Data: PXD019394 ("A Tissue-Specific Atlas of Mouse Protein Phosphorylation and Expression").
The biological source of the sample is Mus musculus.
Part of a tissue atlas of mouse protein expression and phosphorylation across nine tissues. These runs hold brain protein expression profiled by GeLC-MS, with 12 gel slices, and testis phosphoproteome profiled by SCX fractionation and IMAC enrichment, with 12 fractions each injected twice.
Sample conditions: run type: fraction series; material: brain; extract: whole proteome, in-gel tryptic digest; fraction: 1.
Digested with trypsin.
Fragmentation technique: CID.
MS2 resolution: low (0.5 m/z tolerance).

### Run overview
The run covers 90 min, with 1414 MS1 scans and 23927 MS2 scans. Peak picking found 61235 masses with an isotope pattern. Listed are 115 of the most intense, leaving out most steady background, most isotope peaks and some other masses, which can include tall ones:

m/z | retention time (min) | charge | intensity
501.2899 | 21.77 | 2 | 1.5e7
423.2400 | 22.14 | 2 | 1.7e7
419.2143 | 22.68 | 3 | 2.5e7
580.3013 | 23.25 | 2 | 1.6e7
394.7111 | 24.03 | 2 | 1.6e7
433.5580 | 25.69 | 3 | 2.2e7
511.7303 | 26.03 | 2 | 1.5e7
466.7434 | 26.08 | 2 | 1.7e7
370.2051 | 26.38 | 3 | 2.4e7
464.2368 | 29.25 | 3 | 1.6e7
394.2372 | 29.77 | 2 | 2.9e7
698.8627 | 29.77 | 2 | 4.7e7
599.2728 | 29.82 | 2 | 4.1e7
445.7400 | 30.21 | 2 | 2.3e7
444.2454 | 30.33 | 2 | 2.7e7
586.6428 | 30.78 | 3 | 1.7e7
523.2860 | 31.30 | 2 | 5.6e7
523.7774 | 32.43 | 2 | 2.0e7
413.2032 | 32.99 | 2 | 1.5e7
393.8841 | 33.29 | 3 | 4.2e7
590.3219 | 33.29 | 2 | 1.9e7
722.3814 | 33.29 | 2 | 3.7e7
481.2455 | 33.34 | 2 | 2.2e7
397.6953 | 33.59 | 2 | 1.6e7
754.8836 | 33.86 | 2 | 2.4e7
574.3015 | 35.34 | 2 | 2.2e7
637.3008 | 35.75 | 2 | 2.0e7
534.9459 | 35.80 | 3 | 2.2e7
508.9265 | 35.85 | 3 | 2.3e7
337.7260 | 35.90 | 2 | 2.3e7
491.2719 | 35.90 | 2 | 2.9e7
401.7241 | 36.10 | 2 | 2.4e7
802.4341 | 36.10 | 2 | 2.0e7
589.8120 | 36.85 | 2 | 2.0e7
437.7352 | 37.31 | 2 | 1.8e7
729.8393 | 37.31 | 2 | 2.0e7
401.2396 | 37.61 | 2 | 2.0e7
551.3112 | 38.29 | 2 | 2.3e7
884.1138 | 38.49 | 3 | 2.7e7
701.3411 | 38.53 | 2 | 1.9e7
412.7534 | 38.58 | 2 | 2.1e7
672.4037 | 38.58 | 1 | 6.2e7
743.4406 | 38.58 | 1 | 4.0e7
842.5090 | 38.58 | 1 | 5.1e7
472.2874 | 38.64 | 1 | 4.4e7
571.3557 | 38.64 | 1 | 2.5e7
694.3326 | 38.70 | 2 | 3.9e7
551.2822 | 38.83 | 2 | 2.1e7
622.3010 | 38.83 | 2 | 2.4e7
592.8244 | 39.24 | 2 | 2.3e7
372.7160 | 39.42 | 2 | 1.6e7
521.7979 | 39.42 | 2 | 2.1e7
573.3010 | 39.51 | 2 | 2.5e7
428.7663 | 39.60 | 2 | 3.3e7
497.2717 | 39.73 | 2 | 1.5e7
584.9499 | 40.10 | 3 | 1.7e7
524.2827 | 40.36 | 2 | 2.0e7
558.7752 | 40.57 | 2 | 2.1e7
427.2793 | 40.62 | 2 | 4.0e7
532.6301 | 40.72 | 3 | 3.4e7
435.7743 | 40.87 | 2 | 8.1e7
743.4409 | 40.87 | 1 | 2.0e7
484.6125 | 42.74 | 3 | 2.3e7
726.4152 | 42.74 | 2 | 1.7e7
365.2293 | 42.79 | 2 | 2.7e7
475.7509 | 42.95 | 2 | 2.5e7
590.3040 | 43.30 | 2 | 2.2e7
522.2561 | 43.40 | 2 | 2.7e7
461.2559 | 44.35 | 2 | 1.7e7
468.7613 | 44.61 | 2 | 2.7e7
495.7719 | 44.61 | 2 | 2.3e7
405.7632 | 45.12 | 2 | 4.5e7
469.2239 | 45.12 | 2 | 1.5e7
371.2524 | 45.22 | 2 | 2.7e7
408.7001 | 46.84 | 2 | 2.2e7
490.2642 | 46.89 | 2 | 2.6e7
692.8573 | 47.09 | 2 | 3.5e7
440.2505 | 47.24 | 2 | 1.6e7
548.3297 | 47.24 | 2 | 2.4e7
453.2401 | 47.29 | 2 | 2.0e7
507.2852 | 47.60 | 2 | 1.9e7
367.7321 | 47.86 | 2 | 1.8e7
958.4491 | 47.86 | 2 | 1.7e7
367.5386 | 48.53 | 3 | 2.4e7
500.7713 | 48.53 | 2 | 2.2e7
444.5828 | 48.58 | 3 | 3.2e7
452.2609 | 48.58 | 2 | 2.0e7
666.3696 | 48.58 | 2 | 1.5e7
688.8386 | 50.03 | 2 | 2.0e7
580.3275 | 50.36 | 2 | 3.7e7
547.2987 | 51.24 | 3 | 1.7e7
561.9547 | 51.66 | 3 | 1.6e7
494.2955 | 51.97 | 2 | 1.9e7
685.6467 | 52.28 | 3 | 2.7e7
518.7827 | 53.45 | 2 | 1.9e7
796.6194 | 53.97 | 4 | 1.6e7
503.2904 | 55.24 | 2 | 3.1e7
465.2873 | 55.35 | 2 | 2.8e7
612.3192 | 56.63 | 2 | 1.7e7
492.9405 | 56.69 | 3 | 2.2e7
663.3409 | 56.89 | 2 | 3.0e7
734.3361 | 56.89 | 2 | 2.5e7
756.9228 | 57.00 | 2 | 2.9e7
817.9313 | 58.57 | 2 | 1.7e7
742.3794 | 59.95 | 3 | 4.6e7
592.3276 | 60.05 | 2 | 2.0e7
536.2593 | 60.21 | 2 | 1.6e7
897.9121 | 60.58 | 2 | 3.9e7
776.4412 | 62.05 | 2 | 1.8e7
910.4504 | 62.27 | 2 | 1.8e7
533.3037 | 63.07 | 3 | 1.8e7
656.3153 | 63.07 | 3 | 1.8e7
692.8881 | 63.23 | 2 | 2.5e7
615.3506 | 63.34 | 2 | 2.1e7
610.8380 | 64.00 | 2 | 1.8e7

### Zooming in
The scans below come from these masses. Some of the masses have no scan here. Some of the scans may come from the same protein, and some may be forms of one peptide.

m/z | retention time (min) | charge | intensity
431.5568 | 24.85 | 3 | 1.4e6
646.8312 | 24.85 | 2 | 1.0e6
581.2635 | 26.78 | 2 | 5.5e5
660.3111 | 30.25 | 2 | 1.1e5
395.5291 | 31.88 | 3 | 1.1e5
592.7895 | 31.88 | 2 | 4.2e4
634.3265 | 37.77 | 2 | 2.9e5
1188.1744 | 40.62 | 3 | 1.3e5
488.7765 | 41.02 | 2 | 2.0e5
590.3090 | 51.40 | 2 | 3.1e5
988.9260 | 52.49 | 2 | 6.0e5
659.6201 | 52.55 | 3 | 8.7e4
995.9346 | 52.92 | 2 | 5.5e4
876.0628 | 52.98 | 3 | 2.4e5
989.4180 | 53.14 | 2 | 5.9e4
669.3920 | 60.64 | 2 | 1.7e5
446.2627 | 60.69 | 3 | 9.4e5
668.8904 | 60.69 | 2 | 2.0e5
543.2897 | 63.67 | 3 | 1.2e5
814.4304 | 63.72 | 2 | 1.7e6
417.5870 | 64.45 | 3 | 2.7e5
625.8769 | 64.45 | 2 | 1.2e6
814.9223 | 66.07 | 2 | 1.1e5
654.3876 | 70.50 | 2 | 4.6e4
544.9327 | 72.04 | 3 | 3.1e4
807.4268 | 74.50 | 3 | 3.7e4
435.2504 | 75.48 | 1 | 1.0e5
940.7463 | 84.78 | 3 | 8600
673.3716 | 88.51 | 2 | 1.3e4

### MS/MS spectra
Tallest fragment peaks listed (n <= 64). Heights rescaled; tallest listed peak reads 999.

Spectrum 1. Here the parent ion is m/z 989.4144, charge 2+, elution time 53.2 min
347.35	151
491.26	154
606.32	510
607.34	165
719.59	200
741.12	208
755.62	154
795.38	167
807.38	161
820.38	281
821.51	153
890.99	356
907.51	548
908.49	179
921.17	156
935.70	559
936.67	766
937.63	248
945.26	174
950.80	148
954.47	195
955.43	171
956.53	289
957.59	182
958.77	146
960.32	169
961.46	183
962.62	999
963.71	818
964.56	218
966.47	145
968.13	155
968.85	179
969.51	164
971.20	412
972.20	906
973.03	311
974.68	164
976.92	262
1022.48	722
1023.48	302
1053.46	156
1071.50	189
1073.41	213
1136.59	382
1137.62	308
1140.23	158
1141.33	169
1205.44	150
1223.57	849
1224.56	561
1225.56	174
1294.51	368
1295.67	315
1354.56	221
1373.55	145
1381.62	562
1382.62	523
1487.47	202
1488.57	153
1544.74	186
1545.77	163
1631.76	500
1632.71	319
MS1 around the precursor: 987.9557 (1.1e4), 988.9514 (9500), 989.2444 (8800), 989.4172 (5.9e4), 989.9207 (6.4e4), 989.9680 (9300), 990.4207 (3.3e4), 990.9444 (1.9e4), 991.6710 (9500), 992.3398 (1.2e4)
Identified fragments: y4 at 491.26 | y5 at 606.32 | y5 iso1 at 607.34 | y15-H2O^2 at 807.38 | y7 at 820.38 | y7 iso1 at 821.51 | y8 at 907.51 | y8 iso1 at 908.49 | y9 at 1022.48 | y9 iso1 at 1023.48 | b9-H2O at 1053.46 | b9 at 1071.50 | y10 at 1136.59 | y10 iso1 at 1137.62 | b10-NH3 at 1141.33 | y11 at 1223.57 | y11 iso1 at 1224.56 | y12 at 1294.51 | y12 iso1 at 1295.67 | b12-H2O at 1354.56 | y13 at 1381.62 | y13 iso1 at 1382.62 | b13 at 1487.47 | b13 iso1 at 1488.57 | y14 at 1544.74 | y14 iso1 at 1545.77 | y15 at 1631.76 | y15 iso1 at 1632.71
Candidate: WC[Carbamidomethyl]SYSASNN[Deamidated]STIDSAWK (strong)
From: E3 ubiquitin-protein ligase HUWE1 (Huwe1, Q7TMY8)

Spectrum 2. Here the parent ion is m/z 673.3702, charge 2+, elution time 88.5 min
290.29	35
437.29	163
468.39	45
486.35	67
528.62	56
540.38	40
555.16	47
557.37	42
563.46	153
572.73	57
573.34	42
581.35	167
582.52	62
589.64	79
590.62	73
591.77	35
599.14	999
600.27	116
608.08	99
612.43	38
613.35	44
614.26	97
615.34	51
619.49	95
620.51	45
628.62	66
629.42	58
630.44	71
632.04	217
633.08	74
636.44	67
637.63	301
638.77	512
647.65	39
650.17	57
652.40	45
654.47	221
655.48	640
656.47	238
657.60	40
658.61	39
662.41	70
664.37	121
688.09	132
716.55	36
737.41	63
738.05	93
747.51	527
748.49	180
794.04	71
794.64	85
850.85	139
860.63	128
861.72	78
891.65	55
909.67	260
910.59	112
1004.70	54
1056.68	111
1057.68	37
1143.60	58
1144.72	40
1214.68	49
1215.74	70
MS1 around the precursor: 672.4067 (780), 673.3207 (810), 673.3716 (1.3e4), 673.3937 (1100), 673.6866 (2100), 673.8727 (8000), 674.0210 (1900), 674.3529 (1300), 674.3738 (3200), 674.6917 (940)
Identified fragments: y3 at 290.29 | y4 at 437.29 | b5-H2O at 468.39 | b5 at 486.35 | b6-H2O at 581.35 | b6-H2O iso1 at 582.52 | precursor-H2O^2 at 664.37 | y7 at 747.51 | y7 iso1 at 748.49 | y8 at 860.63 | y8 iso1 at 861.72 | b9-H2O at 891.65 | b9 at 909.67 | b9 iso1 at 910.59 | y10 at 1004.70 | b10 at 1056.68 | b10 iso1 at 1057.68 | b11 at 1143.60 | b11 iso1 at 1144.72 | b12 at 1214.68
Candidate: EVLGSLPNVFSAL (very strong)
From: E3 ubiquitin-protein ligase HUWE1 (Huwe1, Q7TMY8)

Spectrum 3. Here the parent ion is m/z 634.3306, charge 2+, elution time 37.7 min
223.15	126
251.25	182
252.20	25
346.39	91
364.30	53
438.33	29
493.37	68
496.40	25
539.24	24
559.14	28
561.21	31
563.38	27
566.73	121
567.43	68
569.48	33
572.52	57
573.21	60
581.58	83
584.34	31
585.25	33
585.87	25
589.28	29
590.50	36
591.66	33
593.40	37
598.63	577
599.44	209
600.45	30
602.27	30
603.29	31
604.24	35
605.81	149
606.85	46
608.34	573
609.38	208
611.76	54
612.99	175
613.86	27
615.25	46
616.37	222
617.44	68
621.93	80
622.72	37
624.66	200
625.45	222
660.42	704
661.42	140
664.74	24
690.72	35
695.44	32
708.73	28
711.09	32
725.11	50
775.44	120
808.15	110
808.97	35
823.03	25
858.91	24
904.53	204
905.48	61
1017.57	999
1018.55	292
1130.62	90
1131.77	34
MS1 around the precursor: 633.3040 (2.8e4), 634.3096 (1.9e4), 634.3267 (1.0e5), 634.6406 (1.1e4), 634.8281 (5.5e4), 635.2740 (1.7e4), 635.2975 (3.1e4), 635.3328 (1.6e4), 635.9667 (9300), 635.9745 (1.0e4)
Identified fragments: a2 at 223.15 | b2 at 251.25 | b3-H2O at 346.39 | b3 at 364.30 | b4 at 493.37 | y4 at 563.38 | b5 at 608.34 | b5 iso1 at 609.38 | precursor-H2O^2 at 625.45 | y5 at 660.42 | y5 iso1 at 661.42 | y6 at 775.44 | y7 at 904.53 | y7 iso1 at 905.48 | y8 at 1017.57 | y8 iso1 at 1018.55 | y9 at 1130.62 | y9 iso1 at 1131.77
Candidate: HIIEDPC[Propionamide]TLR (moderate)
From: E3 ubiquitin-protein ligase HUWE1 (Huwe1, Q7TMY8), if the peptide is right

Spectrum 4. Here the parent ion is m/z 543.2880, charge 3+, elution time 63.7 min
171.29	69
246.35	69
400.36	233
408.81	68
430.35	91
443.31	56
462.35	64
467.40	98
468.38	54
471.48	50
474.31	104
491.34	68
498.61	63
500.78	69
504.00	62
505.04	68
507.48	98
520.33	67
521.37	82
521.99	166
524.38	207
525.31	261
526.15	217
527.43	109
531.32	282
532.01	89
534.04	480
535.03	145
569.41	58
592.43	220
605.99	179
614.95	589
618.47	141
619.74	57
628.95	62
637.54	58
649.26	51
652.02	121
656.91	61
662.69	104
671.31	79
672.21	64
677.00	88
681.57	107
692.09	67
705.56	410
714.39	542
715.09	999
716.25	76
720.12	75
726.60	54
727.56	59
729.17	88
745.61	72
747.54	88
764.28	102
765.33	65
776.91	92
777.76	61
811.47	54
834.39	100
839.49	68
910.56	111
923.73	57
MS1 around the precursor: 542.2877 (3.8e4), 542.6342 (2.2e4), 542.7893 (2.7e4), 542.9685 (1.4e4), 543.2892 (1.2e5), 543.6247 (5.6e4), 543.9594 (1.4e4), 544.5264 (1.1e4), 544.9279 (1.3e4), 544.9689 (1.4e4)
Identified fragments: y4^2 at 246.35 | b4 at 400.36 | b9^2 at 462.35 | y8^2 or y4-NH3 at 474.31 | y4 at 491.34 | y5 at 592.43 | y11-H2O^2 at 605.99 | y11^2 at 614.95 | y12-H2O^2 at 662.69 | b13^2 at 677.00 | b7 at 681.57 | y6 at 705.56 | y13^2 at 729.17 | b9 at 923.73
Candidate: GNDIPLALEITNTEK (very strong)
From: a variant or close relative of E3 ubiquitin-protein ligase HUWE1 (Huwe1, Q7TMY8)

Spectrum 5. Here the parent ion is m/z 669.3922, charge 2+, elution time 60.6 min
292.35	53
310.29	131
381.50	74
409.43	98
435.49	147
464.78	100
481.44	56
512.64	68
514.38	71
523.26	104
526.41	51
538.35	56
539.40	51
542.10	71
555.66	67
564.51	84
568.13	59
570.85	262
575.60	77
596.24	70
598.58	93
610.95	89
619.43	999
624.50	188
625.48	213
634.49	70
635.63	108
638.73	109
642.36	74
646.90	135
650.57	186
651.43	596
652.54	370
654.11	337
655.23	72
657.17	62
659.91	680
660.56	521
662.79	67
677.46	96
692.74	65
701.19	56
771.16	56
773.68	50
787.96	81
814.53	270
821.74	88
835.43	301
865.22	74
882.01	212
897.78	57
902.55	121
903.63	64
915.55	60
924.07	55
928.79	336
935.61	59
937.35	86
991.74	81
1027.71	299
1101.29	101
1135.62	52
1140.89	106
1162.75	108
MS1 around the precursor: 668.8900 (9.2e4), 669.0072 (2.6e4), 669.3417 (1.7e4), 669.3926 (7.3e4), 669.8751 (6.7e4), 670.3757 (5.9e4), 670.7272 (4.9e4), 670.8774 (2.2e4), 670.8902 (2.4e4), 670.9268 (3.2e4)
Identified fragments: b3-H2O at 292.35 | b3 at 310.29 | a4 at 381.50 | b4 at 409.43 | y3 at 435.49 | y7^2 at 464.78 | y8^2 at 514.38 | b5 at 523.26 | y4 at 564.51 | y9^2 at 570.85 | y10^2 at 619.43 | b6-H2O at 642.36 | precursor-H2O^2 at 659.91 | y5 at 677.46 | b7 at 773.68 | y6 at 814.53 | b8 at 902.55 | b8 iso1 at 903.63 | y7 at 928.79 | y8 at 1027.71 | y9 at 1140.89 | b10 at 1162.75
Candidate: VPIVNHLEFLR isolated at M+1 (very strong)
From: E3 ubiquitin-protein ligase HUWE1 (Huwe1, Q7TMY8)

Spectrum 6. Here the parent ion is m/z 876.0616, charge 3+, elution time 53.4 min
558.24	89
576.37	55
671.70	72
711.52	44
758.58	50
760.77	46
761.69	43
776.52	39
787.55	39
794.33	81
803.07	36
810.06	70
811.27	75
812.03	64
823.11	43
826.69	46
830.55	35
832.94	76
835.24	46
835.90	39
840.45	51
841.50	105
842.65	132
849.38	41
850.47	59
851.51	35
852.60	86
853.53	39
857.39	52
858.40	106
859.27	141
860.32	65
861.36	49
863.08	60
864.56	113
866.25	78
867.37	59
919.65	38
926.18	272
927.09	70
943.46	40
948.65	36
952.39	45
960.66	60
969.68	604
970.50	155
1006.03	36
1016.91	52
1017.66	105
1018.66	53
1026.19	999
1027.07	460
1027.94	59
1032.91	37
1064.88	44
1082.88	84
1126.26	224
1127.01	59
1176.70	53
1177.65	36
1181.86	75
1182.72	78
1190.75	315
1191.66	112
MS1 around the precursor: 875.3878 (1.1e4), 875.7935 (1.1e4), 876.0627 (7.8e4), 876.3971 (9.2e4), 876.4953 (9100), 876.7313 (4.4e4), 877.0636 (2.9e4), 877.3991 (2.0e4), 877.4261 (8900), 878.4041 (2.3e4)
Identified fragments: b5-H2O at 558.24 | b5 at 576.37 | b7 at 776.52 | y20^3 at 794.33 | y15^2 at 926.18 | y16^2 at 969.68 | y17^2 at 1026.19 | y18^2 at 1082.88 | y19^2 at 1126.26 | y20^2 at 1190.75
Candidate: FVESILSNN[Deamidated]TTDDHC[Carbamidomethyl]QEFVNQK (weak) / FVESILSN[Deamidated]NTTDDHC[Carbamidomethyl]QEFVNQK (very weak) / FVESILSNNTTDDHC[Carbamidomethyl]QEFVN[Deamidated]QK (very weak)
Same sequence; the site is what is uncertain.
From: E3 ubiquitin-protein ligase HUWE1 (Huwe1, Q7TMY8), if the peptide is right

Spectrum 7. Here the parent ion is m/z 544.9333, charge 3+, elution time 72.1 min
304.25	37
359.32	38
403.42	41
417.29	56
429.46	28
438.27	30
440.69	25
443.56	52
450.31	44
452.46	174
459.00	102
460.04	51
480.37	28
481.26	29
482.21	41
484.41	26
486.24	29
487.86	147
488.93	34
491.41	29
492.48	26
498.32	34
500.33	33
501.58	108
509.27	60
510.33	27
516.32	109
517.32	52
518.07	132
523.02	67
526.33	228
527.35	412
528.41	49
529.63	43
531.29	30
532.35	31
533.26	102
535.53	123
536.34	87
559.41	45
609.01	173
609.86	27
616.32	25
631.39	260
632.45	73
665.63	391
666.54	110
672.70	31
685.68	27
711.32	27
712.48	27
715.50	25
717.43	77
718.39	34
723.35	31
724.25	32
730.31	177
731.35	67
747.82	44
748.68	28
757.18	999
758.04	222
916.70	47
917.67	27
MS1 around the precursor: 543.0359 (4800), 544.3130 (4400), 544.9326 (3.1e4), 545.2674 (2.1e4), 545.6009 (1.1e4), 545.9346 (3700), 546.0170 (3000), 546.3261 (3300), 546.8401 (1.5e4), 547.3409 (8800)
Identified fragments: b2 at 304.25 | b3 at 417.29 | b6^2 at 452.46 | y7^2 at 459.00 | b7^2 at 501.58 | y4 at 516.32 | y8^2 at 527.35 | y9^2 at 609.01 | y5 at 631.39 | y5 iso1 at 632.45 | y10^2 at 665.63 | b5 at 717.43 | b5 iso1 at 718.39
Candidate: C[Propionamide]ELYHWVDLLDR (moderate)
From: E3 ubiquitin-protein ligase HUWE1 (Huwe1, Q7TMY8), if the peptide is right

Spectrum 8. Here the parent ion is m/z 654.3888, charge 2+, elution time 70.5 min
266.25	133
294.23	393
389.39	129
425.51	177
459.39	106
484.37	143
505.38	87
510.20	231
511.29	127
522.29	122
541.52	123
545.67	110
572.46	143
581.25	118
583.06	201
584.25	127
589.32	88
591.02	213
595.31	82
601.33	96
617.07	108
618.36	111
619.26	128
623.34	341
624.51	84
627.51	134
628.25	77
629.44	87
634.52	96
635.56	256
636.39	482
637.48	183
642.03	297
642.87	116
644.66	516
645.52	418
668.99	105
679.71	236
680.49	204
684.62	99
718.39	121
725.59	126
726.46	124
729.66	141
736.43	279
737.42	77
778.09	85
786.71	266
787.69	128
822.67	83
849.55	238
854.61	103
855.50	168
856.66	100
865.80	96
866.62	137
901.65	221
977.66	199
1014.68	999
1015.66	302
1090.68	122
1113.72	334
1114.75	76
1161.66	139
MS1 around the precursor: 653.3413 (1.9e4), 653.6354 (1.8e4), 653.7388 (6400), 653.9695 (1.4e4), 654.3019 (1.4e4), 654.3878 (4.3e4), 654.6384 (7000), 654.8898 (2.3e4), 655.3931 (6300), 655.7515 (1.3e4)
Identified fragments: a2 at 266.25 | b2 at 294.23 | b3-H2O at 389.39 | y4 at 459.39 | b4 at 522.29 | y5 at 572.46 | b5 at 623.34 | b5 iso1 at 624.51 | b6-H2O at 718.39 | b6 at 736.43 | b6 iso1 at 737.42 | y7 at 786.71 | y7 iso1 at 787.69 | b7 at 849.55 | y8 at 901.65 | b8 at 977.66 | y9 at 1014.68 | y9 iso1 at 1015.66 | b9 at 1090.68 | y10 at 1113.72 | y10 iso1 at 1114.75 | b10 at 1161.66
Candidate: H[Carbamidomethyl]VLDTLIQLAK (moderate) / [Carbamidomethyl]-HVLDTLIQLAK (very weak)
Same sequence; the site is what is uncertain.
From: E3 ubiquitin-protein ligase HUWE1 (Huwe1, Q7TMY8)

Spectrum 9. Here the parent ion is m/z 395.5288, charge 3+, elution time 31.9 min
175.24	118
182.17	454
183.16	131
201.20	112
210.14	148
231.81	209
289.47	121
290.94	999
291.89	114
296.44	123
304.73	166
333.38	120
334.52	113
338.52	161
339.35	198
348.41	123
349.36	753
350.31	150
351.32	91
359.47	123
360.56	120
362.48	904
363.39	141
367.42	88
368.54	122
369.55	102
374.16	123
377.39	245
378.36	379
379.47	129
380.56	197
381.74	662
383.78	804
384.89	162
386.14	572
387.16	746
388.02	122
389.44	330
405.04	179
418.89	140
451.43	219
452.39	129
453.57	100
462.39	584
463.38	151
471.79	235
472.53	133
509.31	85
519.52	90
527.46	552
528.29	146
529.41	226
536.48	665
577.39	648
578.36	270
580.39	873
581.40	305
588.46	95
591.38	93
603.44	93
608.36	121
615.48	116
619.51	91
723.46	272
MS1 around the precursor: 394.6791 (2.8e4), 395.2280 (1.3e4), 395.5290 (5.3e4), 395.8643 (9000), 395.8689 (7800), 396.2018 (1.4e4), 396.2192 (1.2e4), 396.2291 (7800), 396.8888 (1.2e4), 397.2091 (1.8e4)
Identified fragments: y1 at 175.24 | y4^2 at 289.47 | b5^2 at 304.73 | y2 at 349.36 | y2 iso1 at 350.31 | b6^2 at 362.48 | b7^2 at 418.89 | y3 at 462.39 | y3 iso1 at 463.38 | y7^2 at 471.79 | b4 at 509.31 | y8^2 at 536.48 | y4 at 577.39 | y4 iso1 at 578.36 | b5 at 608.36 | b6 at 723.46
Candidate: LEHEVDLC[Propionamide]R (moderate)
From: E3 ubiquitin-protein ligase HUWE1 (Huwe1, Q7TMY8), if the peptide is right

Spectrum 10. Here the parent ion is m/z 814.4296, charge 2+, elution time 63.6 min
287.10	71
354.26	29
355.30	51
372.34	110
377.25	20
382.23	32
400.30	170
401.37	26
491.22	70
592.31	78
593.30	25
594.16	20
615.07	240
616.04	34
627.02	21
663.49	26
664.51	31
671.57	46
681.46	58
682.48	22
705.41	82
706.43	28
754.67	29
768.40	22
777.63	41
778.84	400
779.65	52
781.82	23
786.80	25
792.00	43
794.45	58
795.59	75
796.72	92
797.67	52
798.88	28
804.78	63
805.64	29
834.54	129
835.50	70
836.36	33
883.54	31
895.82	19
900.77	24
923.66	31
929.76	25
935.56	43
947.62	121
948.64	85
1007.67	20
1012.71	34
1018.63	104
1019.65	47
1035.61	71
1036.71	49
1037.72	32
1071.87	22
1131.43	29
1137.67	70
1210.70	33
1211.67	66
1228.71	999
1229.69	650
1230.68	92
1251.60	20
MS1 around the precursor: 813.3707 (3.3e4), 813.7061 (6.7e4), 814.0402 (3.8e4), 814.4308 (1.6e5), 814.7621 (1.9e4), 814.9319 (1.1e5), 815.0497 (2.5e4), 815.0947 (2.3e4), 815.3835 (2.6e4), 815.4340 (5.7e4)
Same neutral mass as scan 4, at another charge and at about the same time. Recurring here: that scan's b4, b7, b9, y4, y6 and y11^2.
Identified fragments: b3 at 287.10 | a4 at 372.34 | y3 at 377.25 | b4-H2O at 382.23 | b4 at 400.30 | b4 iso1 at 401.37 | y4 at 491.22 | y11^2 at 615.07 | y12^2 at 671.57 | b7 at 681.46 | b7 iso1 at 682.48 | y6 at 705.41 | y6 iso1 at 706.43 | b8 at 794.45 | y7 at 834.54 | y7 iso1 at 835.50 | b9 at 923.66 | y8 at 947.62 | y8 iso1 at 948.64 | y9 at 1018.63 | b11 at 1137.67 | y11-H2O at 1210.70 | y11-NH3 at 1211.67 | y11 at 1228.71 | y11 iso1 at 1229.69
Candidate: GNDIPLALEITNTEK (very strong)
From: a variant or close relative of E3 ubiquitin-protein ligase HUWE1 (Huwe1, Q7TMY8)

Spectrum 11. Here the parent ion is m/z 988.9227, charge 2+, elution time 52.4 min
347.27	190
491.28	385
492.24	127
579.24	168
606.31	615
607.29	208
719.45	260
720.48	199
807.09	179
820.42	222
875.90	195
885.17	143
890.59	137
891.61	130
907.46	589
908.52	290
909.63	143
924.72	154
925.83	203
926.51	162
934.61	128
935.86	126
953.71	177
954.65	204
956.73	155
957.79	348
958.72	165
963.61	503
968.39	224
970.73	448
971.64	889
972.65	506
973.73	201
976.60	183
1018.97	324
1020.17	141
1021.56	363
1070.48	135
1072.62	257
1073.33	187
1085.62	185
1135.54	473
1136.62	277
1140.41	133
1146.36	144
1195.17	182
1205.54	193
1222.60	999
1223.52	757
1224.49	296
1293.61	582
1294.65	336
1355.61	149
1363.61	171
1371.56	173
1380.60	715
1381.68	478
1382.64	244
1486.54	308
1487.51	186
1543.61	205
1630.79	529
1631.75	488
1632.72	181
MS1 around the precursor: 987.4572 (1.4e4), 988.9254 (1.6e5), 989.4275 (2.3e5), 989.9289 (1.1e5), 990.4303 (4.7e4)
Relative to scan 1, this peptide measures about 0.98 Da lighter. The peaks in common include scan 1's y4, y5, y7 and y8.
Identified fragments: b2 at 347.27 | y4 at 491.28 | y4 iso1 at 492.24 | b4-H2O at 579.24 | y5 at 606.31 | y5 iso1 at 607.29 | y6 at 719.45 | y7 at 820.42 | y8 at 907.46 | y8 iso1 at 908.52 | y9 at 1021.56 | b9 at 1070.48 | y10 at 1135.54 | y10 iso1 at 1136.62 | b10-NH3 at 1140.41 | y11-NH3 at 1205.54 | y11 at 1222.60 | y11 iso1 at 1223.52 | y12 at 1293.61 | y12 iso1 at 1294.65 | y13-NH3 at 1363.61 | b12 at 1371.56 | y13 at 1380.60 | y13 iso1 at 1381.68 | b13 at 1486.54 | b13 iso1 at 1487.51 | y14 at 1543.61 | y15 at 1630.79 | y15 iso1 at 1631.75
Candidate: WC[Carbamidomethyl]SYSASNNSTIDSAWK (very strong)
From: E3 ubiquitin-protein ligase HUWE1 (Huwe1, Q7TMY8)

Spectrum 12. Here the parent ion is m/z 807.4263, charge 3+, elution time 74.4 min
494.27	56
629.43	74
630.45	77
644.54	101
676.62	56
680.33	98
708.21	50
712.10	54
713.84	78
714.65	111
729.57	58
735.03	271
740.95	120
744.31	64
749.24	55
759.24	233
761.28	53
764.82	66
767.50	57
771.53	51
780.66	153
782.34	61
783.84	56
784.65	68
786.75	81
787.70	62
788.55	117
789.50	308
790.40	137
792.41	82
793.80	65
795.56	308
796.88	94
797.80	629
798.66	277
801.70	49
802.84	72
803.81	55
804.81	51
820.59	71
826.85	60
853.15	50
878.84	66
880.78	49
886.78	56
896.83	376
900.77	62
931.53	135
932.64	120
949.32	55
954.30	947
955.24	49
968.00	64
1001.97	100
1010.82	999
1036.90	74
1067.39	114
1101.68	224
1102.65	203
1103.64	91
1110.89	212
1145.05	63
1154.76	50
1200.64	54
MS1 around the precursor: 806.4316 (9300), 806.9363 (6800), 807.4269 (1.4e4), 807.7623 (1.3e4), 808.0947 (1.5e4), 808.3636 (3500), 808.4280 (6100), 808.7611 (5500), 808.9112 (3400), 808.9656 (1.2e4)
Identified fragments: b6 at 629.43 | y11^2 at 644.54 | y12^2 at 680.33 | y20^3 at 740.95 | y14^2 at 759.24 | b15-H2O^2 at 780.66 | b15^2 at 789.50 | y16^2 at 896.83 | y17^2 at 954.30 | b18^2 at 968.00 | y18^2 at 1010.82 | y19^2 at 1067.39 | y20-H2O^2 at 1101.68 | y20^2 at 1110.89 | y10 at 1200.64
Candidate: LSSIIDC[Propionamide]TGTASYHGFLPVLVR (strong)
From: E3 ubiquitin-protein ligase HUWE1 (Huwe1, Q7TMY8)

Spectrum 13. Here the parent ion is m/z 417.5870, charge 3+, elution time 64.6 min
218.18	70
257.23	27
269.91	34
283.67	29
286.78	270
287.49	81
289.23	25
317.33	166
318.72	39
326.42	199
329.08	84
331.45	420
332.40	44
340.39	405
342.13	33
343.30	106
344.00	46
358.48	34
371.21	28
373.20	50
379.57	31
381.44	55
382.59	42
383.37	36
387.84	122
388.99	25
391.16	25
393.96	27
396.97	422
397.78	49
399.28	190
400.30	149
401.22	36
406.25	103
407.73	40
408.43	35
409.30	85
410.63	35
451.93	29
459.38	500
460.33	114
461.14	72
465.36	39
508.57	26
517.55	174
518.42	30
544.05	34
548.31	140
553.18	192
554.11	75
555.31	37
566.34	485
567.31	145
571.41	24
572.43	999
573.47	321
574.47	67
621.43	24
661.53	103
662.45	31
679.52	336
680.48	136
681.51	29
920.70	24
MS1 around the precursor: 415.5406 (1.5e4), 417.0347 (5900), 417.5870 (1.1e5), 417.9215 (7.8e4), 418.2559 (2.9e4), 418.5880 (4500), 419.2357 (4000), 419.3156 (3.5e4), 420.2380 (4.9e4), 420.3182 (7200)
Identified fragments: y2 at 218.18 | b5^2 at 283.67 | y5^2 at 286.78 | y3 or b6-H2O^2 at 331.45 | b6^2 at 340.39 | y6^2 at 343.30 | b7-H2O^2 at 387.84 | y7^2 at 393.96 | b7^2 at 396.97 | y4 at 459.38 | y4 iso1 at 460.33 | b4 at 465.36 | b9^2 at 517.55 | b5-H2O at 548.31 | b10^2 at 553.18 | b5 at 566.34 | b5 iso1 at 567.31 | y5 at 572.43 | y5 iso1 at 573.47 | b6-H2O at 661.53 | b6-H2O iso1 at 662.45 | b6 at 679.52 | b6 iso1 at 680.48 | b8 at 920.70
Candidate: HVLDTLIQLAK (very strong)
From: E3 ubiquitin-protein ligase HUWE1 (Huwe1, Q7TMY8)

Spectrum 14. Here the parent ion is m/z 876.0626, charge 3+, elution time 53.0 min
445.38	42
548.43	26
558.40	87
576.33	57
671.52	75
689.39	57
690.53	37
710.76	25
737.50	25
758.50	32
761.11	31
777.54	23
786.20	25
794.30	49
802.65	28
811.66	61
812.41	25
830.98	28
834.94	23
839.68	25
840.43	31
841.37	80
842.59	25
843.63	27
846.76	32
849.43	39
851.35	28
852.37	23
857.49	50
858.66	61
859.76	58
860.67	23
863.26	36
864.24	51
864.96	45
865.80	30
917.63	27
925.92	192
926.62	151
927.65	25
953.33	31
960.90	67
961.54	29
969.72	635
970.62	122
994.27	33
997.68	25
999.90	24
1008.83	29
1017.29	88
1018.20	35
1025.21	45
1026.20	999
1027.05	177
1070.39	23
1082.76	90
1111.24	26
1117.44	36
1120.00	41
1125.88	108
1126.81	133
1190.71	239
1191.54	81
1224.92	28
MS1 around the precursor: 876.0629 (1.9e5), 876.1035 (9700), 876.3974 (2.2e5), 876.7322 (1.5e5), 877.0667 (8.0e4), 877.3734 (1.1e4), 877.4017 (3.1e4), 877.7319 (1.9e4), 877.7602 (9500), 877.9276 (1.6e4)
Identified fragments: b5-H2O at 558.40 | b5 at 576.33 | b6 at 689.39 | y15^2 at 925.92 | y16^2 at 969.72 | y17-H2O^2 or y17-NH3^2 at 1017.29 | y17^2 at 1026.20 | y18^2 at 1082.76 | y19^2 at 1125.88 | y20^2 at 1190.71
Candidate: FVESILSN[Deamidated]NTTDDHC[Carbamidomethyl]QEFVNQK (very weak) / FVESILSNN[Deamidated]TTDDHC[Carbamidomethyl]QEFVNQK (very weak) / FVESILSNNTTDDHC[Carbamidomethyl]QEFVN[Deamidated]QK (very weak) / FVESILSNNTTDDHC[Carbamidomethyl]Q[Deamidated]EFVNQK (very weak)
Same sequence; the site is what is uncertain.
From: E3 ubiquitin-protein ligase HUWE1 (Huwe1, Q7TMY8), if the peptide is right

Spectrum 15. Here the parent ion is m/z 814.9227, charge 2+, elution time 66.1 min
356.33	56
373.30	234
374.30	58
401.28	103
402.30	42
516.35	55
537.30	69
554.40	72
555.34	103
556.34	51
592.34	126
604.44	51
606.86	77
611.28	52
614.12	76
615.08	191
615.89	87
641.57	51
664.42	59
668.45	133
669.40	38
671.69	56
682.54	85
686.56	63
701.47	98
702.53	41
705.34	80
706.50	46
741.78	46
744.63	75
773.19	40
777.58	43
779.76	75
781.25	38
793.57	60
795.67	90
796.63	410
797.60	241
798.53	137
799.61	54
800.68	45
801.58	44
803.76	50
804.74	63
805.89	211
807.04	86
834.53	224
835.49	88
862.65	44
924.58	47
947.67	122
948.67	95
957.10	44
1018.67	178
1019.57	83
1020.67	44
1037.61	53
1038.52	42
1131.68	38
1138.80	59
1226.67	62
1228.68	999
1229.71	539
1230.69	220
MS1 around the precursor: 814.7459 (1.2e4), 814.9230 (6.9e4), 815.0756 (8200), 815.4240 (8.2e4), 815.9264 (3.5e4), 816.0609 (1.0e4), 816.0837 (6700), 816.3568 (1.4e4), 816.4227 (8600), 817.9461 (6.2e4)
Compared with scan 10, the neutral mass is about 0.99 Da heavier. Recurring here: scan 10's y6, y7, y8, y9, y11 and y11^2.
Identified fragments: a4 at 373.30 | b4 at 401.28 | y5 at 592.34 | b6 at 611.28 | y11^2 at 615.08 | b7-H2O at 664.42 | b7 at 682.54 | y6 at 705.34 | y6 iso1 at 706.50 | b8 at 795.67 | precursor-H2O^2 at 805.89 | y7 at 834.53 | y7 iso1 at 835.49 | b9 at 924.58 | y8 at 947.67 | y9 at 1018.67 | b10 at 1037.61 | b10 iso1 at 1038.52 | y10 at 1131.68 | b11 at 1138.80 | y11 at 1228.68 | y11 iso1 at 1229.71
Candidate: GN[Deamidated]DIPLALEITNTEK (strong)
From: a variant or close relative of E3 ubiquitin-protein ligase HUWE1 (Huwe1, Q7TMY8)

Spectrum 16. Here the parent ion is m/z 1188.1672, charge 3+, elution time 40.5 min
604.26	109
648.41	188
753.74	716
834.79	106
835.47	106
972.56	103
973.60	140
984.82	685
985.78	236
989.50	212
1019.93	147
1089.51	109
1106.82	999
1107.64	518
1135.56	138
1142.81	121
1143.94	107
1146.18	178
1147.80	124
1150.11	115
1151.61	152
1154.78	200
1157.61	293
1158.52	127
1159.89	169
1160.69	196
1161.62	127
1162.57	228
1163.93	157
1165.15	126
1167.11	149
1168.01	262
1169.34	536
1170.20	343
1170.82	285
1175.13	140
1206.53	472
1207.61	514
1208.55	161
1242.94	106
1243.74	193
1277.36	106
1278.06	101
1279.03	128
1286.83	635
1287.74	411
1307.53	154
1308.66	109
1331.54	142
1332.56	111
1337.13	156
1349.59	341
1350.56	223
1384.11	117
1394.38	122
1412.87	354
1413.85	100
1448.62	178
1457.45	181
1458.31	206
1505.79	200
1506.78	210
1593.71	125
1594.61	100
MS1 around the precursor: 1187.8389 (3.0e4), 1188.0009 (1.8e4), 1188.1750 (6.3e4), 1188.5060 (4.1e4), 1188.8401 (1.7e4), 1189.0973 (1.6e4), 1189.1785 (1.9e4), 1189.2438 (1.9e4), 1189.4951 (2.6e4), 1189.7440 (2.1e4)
Identified fragments: y6 at 648.41 | y15^2 at 753.74 | y19^2 at 984.82 | b9 at 989.50 | y21^2 at 1106.82 | b22-H2O^2 at 1169.34 | y12 at 1206.53 | y24^2 at 1242.94 | y25^2 at 1286.83 | y13 at 1307.53 | y13 iso1 at 1308.66 | b13-H2O at 1331.54 | b13-H2O iso1 at 1332.56 | b13 at 1349.59 | b13 iso1 at 1350.56 | b27-H2O^2 at 1412.87 | y28^2 or b28^2 at 1457.45 | y15 at 1505.79 | y15 iso1 at 1506.78 | b15 at 1593.71 | b15 iso1 at 1594.61
Candidate: TNDSTEQNVSDGTPM[Oxidation]PDSYPTTPSSTDAPTSESK isolated at M+2 (weak) / TN[Deamidated]DSTEQNVSDGTPM[Oxidation]PDSYPTTPSSTDAPTSESK isolated at M+1 (very weak) / TNDSTEQN[Deamidated]VSDGTPM[Oxidation]PDSYPTTPSSTDAPTSESK isolated at M+1 (very weak) / TNDSTEQ[Deamidated]NVSDGTPM[Oxidation]PDSYPTTPSSTDAPTSESK isolated at M+1 (very weak)
Deamidation and a 13C precursor both add about 1 Da.
From: E3 ubiquitin-protein ligase HUWE1 (Huwe1, Q7TMY8)

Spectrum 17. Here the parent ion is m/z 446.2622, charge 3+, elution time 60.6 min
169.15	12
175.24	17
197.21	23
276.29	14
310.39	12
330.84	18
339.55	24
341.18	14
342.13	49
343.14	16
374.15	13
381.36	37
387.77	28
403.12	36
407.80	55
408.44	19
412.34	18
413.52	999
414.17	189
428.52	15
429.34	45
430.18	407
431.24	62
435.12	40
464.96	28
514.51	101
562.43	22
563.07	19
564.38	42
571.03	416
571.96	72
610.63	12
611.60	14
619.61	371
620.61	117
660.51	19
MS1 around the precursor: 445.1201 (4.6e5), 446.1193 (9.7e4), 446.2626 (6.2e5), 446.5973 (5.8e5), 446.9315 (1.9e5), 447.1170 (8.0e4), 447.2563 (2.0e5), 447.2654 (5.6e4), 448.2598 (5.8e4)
Identified fragments: b2 at 197.21 | y5^2 at 339.55 | y10^3 at 413.52 | y7^2 at 464.96 | y8^2 at 514.51 | y4 at 564.38 | y9^2 at 571.03 | y10^2 at 619.61
Candidate: VPIVNHLEFLR (very strong)
From: E3 ubiquitin-protein ligase HUWE1 (Huwe1, Q7TMY8)

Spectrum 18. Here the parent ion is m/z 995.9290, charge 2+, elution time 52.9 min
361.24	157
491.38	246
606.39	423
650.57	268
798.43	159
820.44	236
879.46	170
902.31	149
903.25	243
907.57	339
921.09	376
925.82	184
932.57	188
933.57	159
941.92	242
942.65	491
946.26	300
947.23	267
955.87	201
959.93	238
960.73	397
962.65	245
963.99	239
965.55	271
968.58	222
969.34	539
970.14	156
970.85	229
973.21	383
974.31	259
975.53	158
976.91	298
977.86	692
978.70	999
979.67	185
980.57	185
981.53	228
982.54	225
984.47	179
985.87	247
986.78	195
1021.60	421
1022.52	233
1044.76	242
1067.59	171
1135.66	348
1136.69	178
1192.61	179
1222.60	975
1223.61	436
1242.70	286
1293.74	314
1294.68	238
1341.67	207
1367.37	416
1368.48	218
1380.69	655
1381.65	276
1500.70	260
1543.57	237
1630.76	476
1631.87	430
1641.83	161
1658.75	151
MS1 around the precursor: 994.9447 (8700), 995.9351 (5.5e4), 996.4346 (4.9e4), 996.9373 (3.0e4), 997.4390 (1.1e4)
Relative to scan 11, the neutral mass is about 14.01 Da heavier. Recurring here: scan 11's y7, y8, y9, y10, y11, y12, y13 and y15. Moved by the same mass: that scan's b2 to 361.24, b13 to 1500.70.
Identified fragments: b2 at 361.24 | y4 at 491.38 | y5 at 606.39 | y7 at 820.44 | y16^2 at 903.25 | y8 at 907.57 | y9 at 1021.60 | y9 iso1 at 1022.52 | y10 at 1135.66 | y10 iso1 at 1136.69 | y11 at 1222.60 | y11 iso1 at 1223.61 | y12 at 1293.74 | y12 iso1 at 1294.68 | y13 at 1380.69 | y13 iso1 at 1381.65 | b13 at 1500.70 | y15 at 1630.76 | y15 iso1 at 1631.87 | b15-NH3 at 1641.83 | b15 at 1658.75
Candidate: WC[Propionamide]SYSASNNSTIDSAWK (strong)
From: E3 ubiquitin-protein ligase HUWE1 (Huwe1, Q7TMY8)

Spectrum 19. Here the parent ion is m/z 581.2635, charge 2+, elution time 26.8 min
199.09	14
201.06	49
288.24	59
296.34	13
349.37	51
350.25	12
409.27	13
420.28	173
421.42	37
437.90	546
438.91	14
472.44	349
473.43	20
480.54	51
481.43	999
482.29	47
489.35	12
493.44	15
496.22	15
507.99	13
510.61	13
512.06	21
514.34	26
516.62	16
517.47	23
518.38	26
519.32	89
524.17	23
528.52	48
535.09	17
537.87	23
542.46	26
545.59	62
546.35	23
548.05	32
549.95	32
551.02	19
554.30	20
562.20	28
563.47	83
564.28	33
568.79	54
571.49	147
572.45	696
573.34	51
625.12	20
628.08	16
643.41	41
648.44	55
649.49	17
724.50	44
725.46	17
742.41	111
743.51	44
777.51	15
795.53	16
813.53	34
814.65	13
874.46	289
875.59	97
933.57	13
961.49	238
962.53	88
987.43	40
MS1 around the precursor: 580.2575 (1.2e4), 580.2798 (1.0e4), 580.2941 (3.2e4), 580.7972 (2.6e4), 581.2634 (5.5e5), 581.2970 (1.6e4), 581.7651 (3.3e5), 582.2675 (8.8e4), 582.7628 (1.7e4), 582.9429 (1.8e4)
Identified fragments: b2 at 201.06 | b3 at 288.24 | y2 at 349.37 | y2 iso1 at 350.25 | y3 at 420.28 | y3 iso1 at 421.42 | y7^2 at 437.90 | y8-H2O^2 at 472.44 | y8^2 at 481.43 | b5 at 514.34 | y4 at 519.32 | precursor-H2O^2 at 572.45 | b6 at 643.41 | y5 at 648.44 | y5 iso1 at 649.49 | b7-H2O at 724.50 | b7-H2O iso1 at 725.46 | b7 at 742.41 | b7 iso1 at 743.51 | b8 at 813.53 | b8 iso1 at 814.65 | y7 at 874.46 | y7 iso1 at 875.59 | y8 at 961.49 | y8 iso1 at 962.53 | b9 at 987.43
Candidate: AESPEEVAC[Propionamide]R (strong)
From: E3 ubiquitin-protein ligase HUWE1 (Huwe1, Q7TMY8)

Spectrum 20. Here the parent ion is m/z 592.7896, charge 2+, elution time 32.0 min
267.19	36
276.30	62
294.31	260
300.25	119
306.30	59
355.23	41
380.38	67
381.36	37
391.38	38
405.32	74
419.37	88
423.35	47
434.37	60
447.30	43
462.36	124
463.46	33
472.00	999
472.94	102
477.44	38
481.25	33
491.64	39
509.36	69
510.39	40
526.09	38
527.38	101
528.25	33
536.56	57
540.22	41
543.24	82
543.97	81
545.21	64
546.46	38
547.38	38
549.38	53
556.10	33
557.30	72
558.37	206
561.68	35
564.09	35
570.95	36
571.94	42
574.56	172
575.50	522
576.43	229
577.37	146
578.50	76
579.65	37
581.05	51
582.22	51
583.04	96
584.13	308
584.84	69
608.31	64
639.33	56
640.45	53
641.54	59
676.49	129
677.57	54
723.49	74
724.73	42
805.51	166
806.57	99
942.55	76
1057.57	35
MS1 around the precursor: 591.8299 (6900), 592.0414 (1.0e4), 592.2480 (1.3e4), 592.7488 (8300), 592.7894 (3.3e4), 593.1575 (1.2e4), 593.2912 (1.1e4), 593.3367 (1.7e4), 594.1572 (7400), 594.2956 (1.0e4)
Identified fragments: b3 at 380.38 | y3 at 462.36 | y3 iso1 at 463.46 | y7^2 at 472.00 | b4 at 509.36 | y8-H2O^2 at 527.38 | y4 at 577.37 | precursor-H2O^2 at 584.13 | b5 at 608.31 | y5 at 676.49 | y5 iso1 at 677.57 | b6 at 723.49 | y6 at 805.51 | y6 iso1 at 806.57 | y7 at 942.55
Candidate: LEHEVDLC[Propionamide]R (moderate)
From: E3 ubiquitin-protein ligase HUWE1 (Huwe1, Q7TMY8), if the peptide is right

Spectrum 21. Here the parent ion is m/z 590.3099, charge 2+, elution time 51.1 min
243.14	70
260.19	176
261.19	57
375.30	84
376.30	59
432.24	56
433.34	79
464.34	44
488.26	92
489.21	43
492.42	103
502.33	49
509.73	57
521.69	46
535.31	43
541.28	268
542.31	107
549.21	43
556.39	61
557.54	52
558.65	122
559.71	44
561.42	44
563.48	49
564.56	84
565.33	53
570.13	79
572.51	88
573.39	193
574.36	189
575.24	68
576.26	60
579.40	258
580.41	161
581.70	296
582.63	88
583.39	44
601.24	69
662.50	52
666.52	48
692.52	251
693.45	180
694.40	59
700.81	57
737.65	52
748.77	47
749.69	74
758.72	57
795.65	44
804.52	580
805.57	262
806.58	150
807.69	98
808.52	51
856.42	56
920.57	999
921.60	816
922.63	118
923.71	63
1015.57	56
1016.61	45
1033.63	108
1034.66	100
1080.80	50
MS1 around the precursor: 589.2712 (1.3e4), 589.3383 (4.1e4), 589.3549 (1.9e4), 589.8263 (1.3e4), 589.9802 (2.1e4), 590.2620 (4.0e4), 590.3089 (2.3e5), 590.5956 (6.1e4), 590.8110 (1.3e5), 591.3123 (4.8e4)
Identified fragments: b2 or y2 at 260.19 | b3 at 375.30 | y4 at 432.24 | b4 at 488.26 | y5-H2O at 561.42 | a5 at 573.39 | y5 at 579.40 | precursor-H2O^2 at 581.70 | b5 at 601.24 | y6 at 692.52 | y7 at 805.57 | y7 iso1 at 806.58 | y8 at 920.57 | b9-H2O at 1015.57 | b9-H2O iso1 at 1016.61 | b9 at 1033.63
Candidate: VC[Carbamidomethyl]DLIM[Oxidation]TAIK (very strong)
From: E3 ubiquitin-protein ligase HUWE1 (Huwe1, Q7TMY8)

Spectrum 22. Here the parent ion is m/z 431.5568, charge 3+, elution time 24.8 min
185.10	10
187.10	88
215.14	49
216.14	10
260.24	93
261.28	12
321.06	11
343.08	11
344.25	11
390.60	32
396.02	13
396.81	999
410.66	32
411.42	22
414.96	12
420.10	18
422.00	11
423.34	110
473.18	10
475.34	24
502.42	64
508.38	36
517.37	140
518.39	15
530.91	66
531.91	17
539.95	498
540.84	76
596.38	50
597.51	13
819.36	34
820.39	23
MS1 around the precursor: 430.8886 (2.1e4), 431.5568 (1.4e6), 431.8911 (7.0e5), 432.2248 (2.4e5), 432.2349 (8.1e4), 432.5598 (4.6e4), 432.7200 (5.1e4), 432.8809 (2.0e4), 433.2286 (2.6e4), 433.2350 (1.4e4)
Identified fragments: a2 at 187.10 | b2 at 215.14 | y2 at 260.24 | y7^2 at 410.66 | y8^2 at 475.34 | b9-H2O^2 at 508.38 | b9^2 at 517.37 | y9-H2O^2 at 530.91 | y9^2 at 539.95 | y10^2 at 596.38
Candidate: TLEESKETDIK (very strong)
From: E3 ubiquitin-protein ligase HUWE1 (Huwe1, Q7TMY8)

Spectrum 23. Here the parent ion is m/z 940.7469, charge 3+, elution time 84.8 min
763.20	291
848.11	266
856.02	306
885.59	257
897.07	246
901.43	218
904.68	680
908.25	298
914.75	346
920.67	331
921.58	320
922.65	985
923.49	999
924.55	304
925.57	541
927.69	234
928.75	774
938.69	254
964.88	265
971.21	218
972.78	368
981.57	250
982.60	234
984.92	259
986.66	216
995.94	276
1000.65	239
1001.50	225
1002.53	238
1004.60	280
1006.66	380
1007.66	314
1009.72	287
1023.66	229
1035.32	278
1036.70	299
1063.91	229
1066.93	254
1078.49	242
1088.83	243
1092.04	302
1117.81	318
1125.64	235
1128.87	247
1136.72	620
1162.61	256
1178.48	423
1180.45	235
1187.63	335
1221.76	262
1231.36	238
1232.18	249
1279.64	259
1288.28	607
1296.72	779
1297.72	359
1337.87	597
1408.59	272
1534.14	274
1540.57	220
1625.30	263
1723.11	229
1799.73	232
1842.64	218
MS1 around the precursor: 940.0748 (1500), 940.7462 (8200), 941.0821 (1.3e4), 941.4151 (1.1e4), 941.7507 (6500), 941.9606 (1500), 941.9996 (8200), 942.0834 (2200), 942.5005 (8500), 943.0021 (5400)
Identified fragments: b15^2 at 763.20 | y16^2 at 908.25 | y7 at 920.67 | b9 or y18-H2O^2 at 1006.66 | b20^2 at 1117.81 | y9 at 1136.72 | b11-H2O at 1162.61 | b11 at 1180.45 | y21^2 at 1187.63 | y22^2 at 1231.36 | b23^2 at 1288.28 | y10 at 1296.72 | y10 iso1 at 1297.72 | b24^2 at 1337.87
Candidate: QAC[Carbamidomethyl]SPC[Carbamidomethyl]SSQSSSSGIC[Carbamidomethyl]TDFWDLLVK (strong)
From: E3 ubiquitin-protein ligase HUWE1 (Huwe1, Q7TMY8)

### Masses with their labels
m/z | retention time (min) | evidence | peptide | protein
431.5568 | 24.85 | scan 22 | TLEESKETDIK | Huwe1
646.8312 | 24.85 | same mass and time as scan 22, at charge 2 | TLEESKETDIK | Huwe1
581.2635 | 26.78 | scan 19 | AESPEEVAC[Propionamide]R | Huwe1
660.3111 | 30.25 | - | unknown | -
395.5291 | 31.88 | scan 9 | LEHEVDLC[Propionamide]R (uncertain) | Huwe1, if the peptide is right
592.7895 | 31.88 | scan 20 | LEHEVDLC[Propionamide]R (uncertain) | Huwe1, if the peptide is right
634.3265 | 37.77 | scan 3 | HIIEDPC[Propionamide]TLR (uncertain) | Huwe1, if the peptide is right
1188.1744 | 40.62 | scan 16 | TNDSTEQNVSDGTPM[Oxidation]PDSYPTTPSSTDAPTSESK isolated at M+2 (uncertain) | Huwe1
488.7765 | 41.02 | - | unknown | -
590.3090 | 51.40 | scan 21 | VC[Carbamidomethyl]DLIM[Oxidation]TAIK | Huwe1
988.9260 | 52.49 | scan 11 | WC[Carbamidomethyl]SYSASNNSTIDSAWK | Huwe1
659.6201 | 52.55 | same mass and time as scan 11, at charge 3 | WC[Carbamidomethyl]SYSASNNSTIDSAWK | Huwe1
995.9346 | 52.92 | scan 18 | WC[Propionamide]SYSASNNSTIDSAWK | Huwe1
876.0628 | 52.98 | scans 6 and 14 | FVESILSNN[Deamidated]TTDDHC[Carbamidomethyl]QEFVNQK (only a guess) | Huwe1, if the peptide is right
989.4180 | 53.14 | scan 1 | WC[Carbamidomethyl]SYSASNN[Deamidated]STIDSAWK | Huwe1
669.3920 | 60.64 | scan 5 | VPIVNHLEFLR isolated at M+1 | Huwe1
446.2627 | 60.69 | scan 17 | VPIVNHLEFLR | Huwe1
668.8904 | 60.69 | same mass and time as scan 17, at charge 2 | VPIVNHLEFLR | Huwe1
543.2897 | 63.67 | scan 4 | GNDIPLALEITNTEK | a variant or close relative of Huwe1
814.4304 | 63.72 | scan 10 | GNDIPLALEITNTEK | a variant or close relative of Huwe1
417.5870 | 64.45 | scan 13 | HVLDTLIQLAK | Huwe1
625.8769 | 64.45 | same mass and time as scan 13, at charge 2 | HVLDTLIQLAK | Huwe1
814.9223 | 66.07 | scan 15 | GN[Deamidated]DIPLALEITNTEK | a variant or close relative of Huwe1
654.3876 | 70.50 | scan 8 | H[Carbamidomethyl]VLDTLIQLAK (site uncertain) | Huwe1
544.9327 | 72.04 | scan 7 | C[Propionamide]ELYHWVDLLDR (uncertain) | Huwe1, if the peptide is right
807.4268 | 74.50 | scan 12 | LSSIIDC[Propionamide]TGTASYHGFLPVLVR | Huwe1
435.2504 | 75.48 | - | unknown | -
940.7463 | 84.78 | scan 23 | QAC[Carbamidomethyl]SPC[Carbamidomethyl]SSQSSSSGIC[Carbamidomethyl]TDFWDLLVK | Huwe1
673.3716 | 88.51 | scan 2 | EVLGSLPNVFSAL | Huwe1

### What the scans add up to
- Scans 1, 2, 4, 5, 8, 10, 11, 12, 13, 15, 16, 17, 18, 19, 21, 22 and 23: 11 peptides of E3 ubiquitin-protein ligase HUWE1 (Huwe1, Q7TMY8) or of its close relatives. Scans 3, 6, 7, 9, 14 and 20 may belong here too.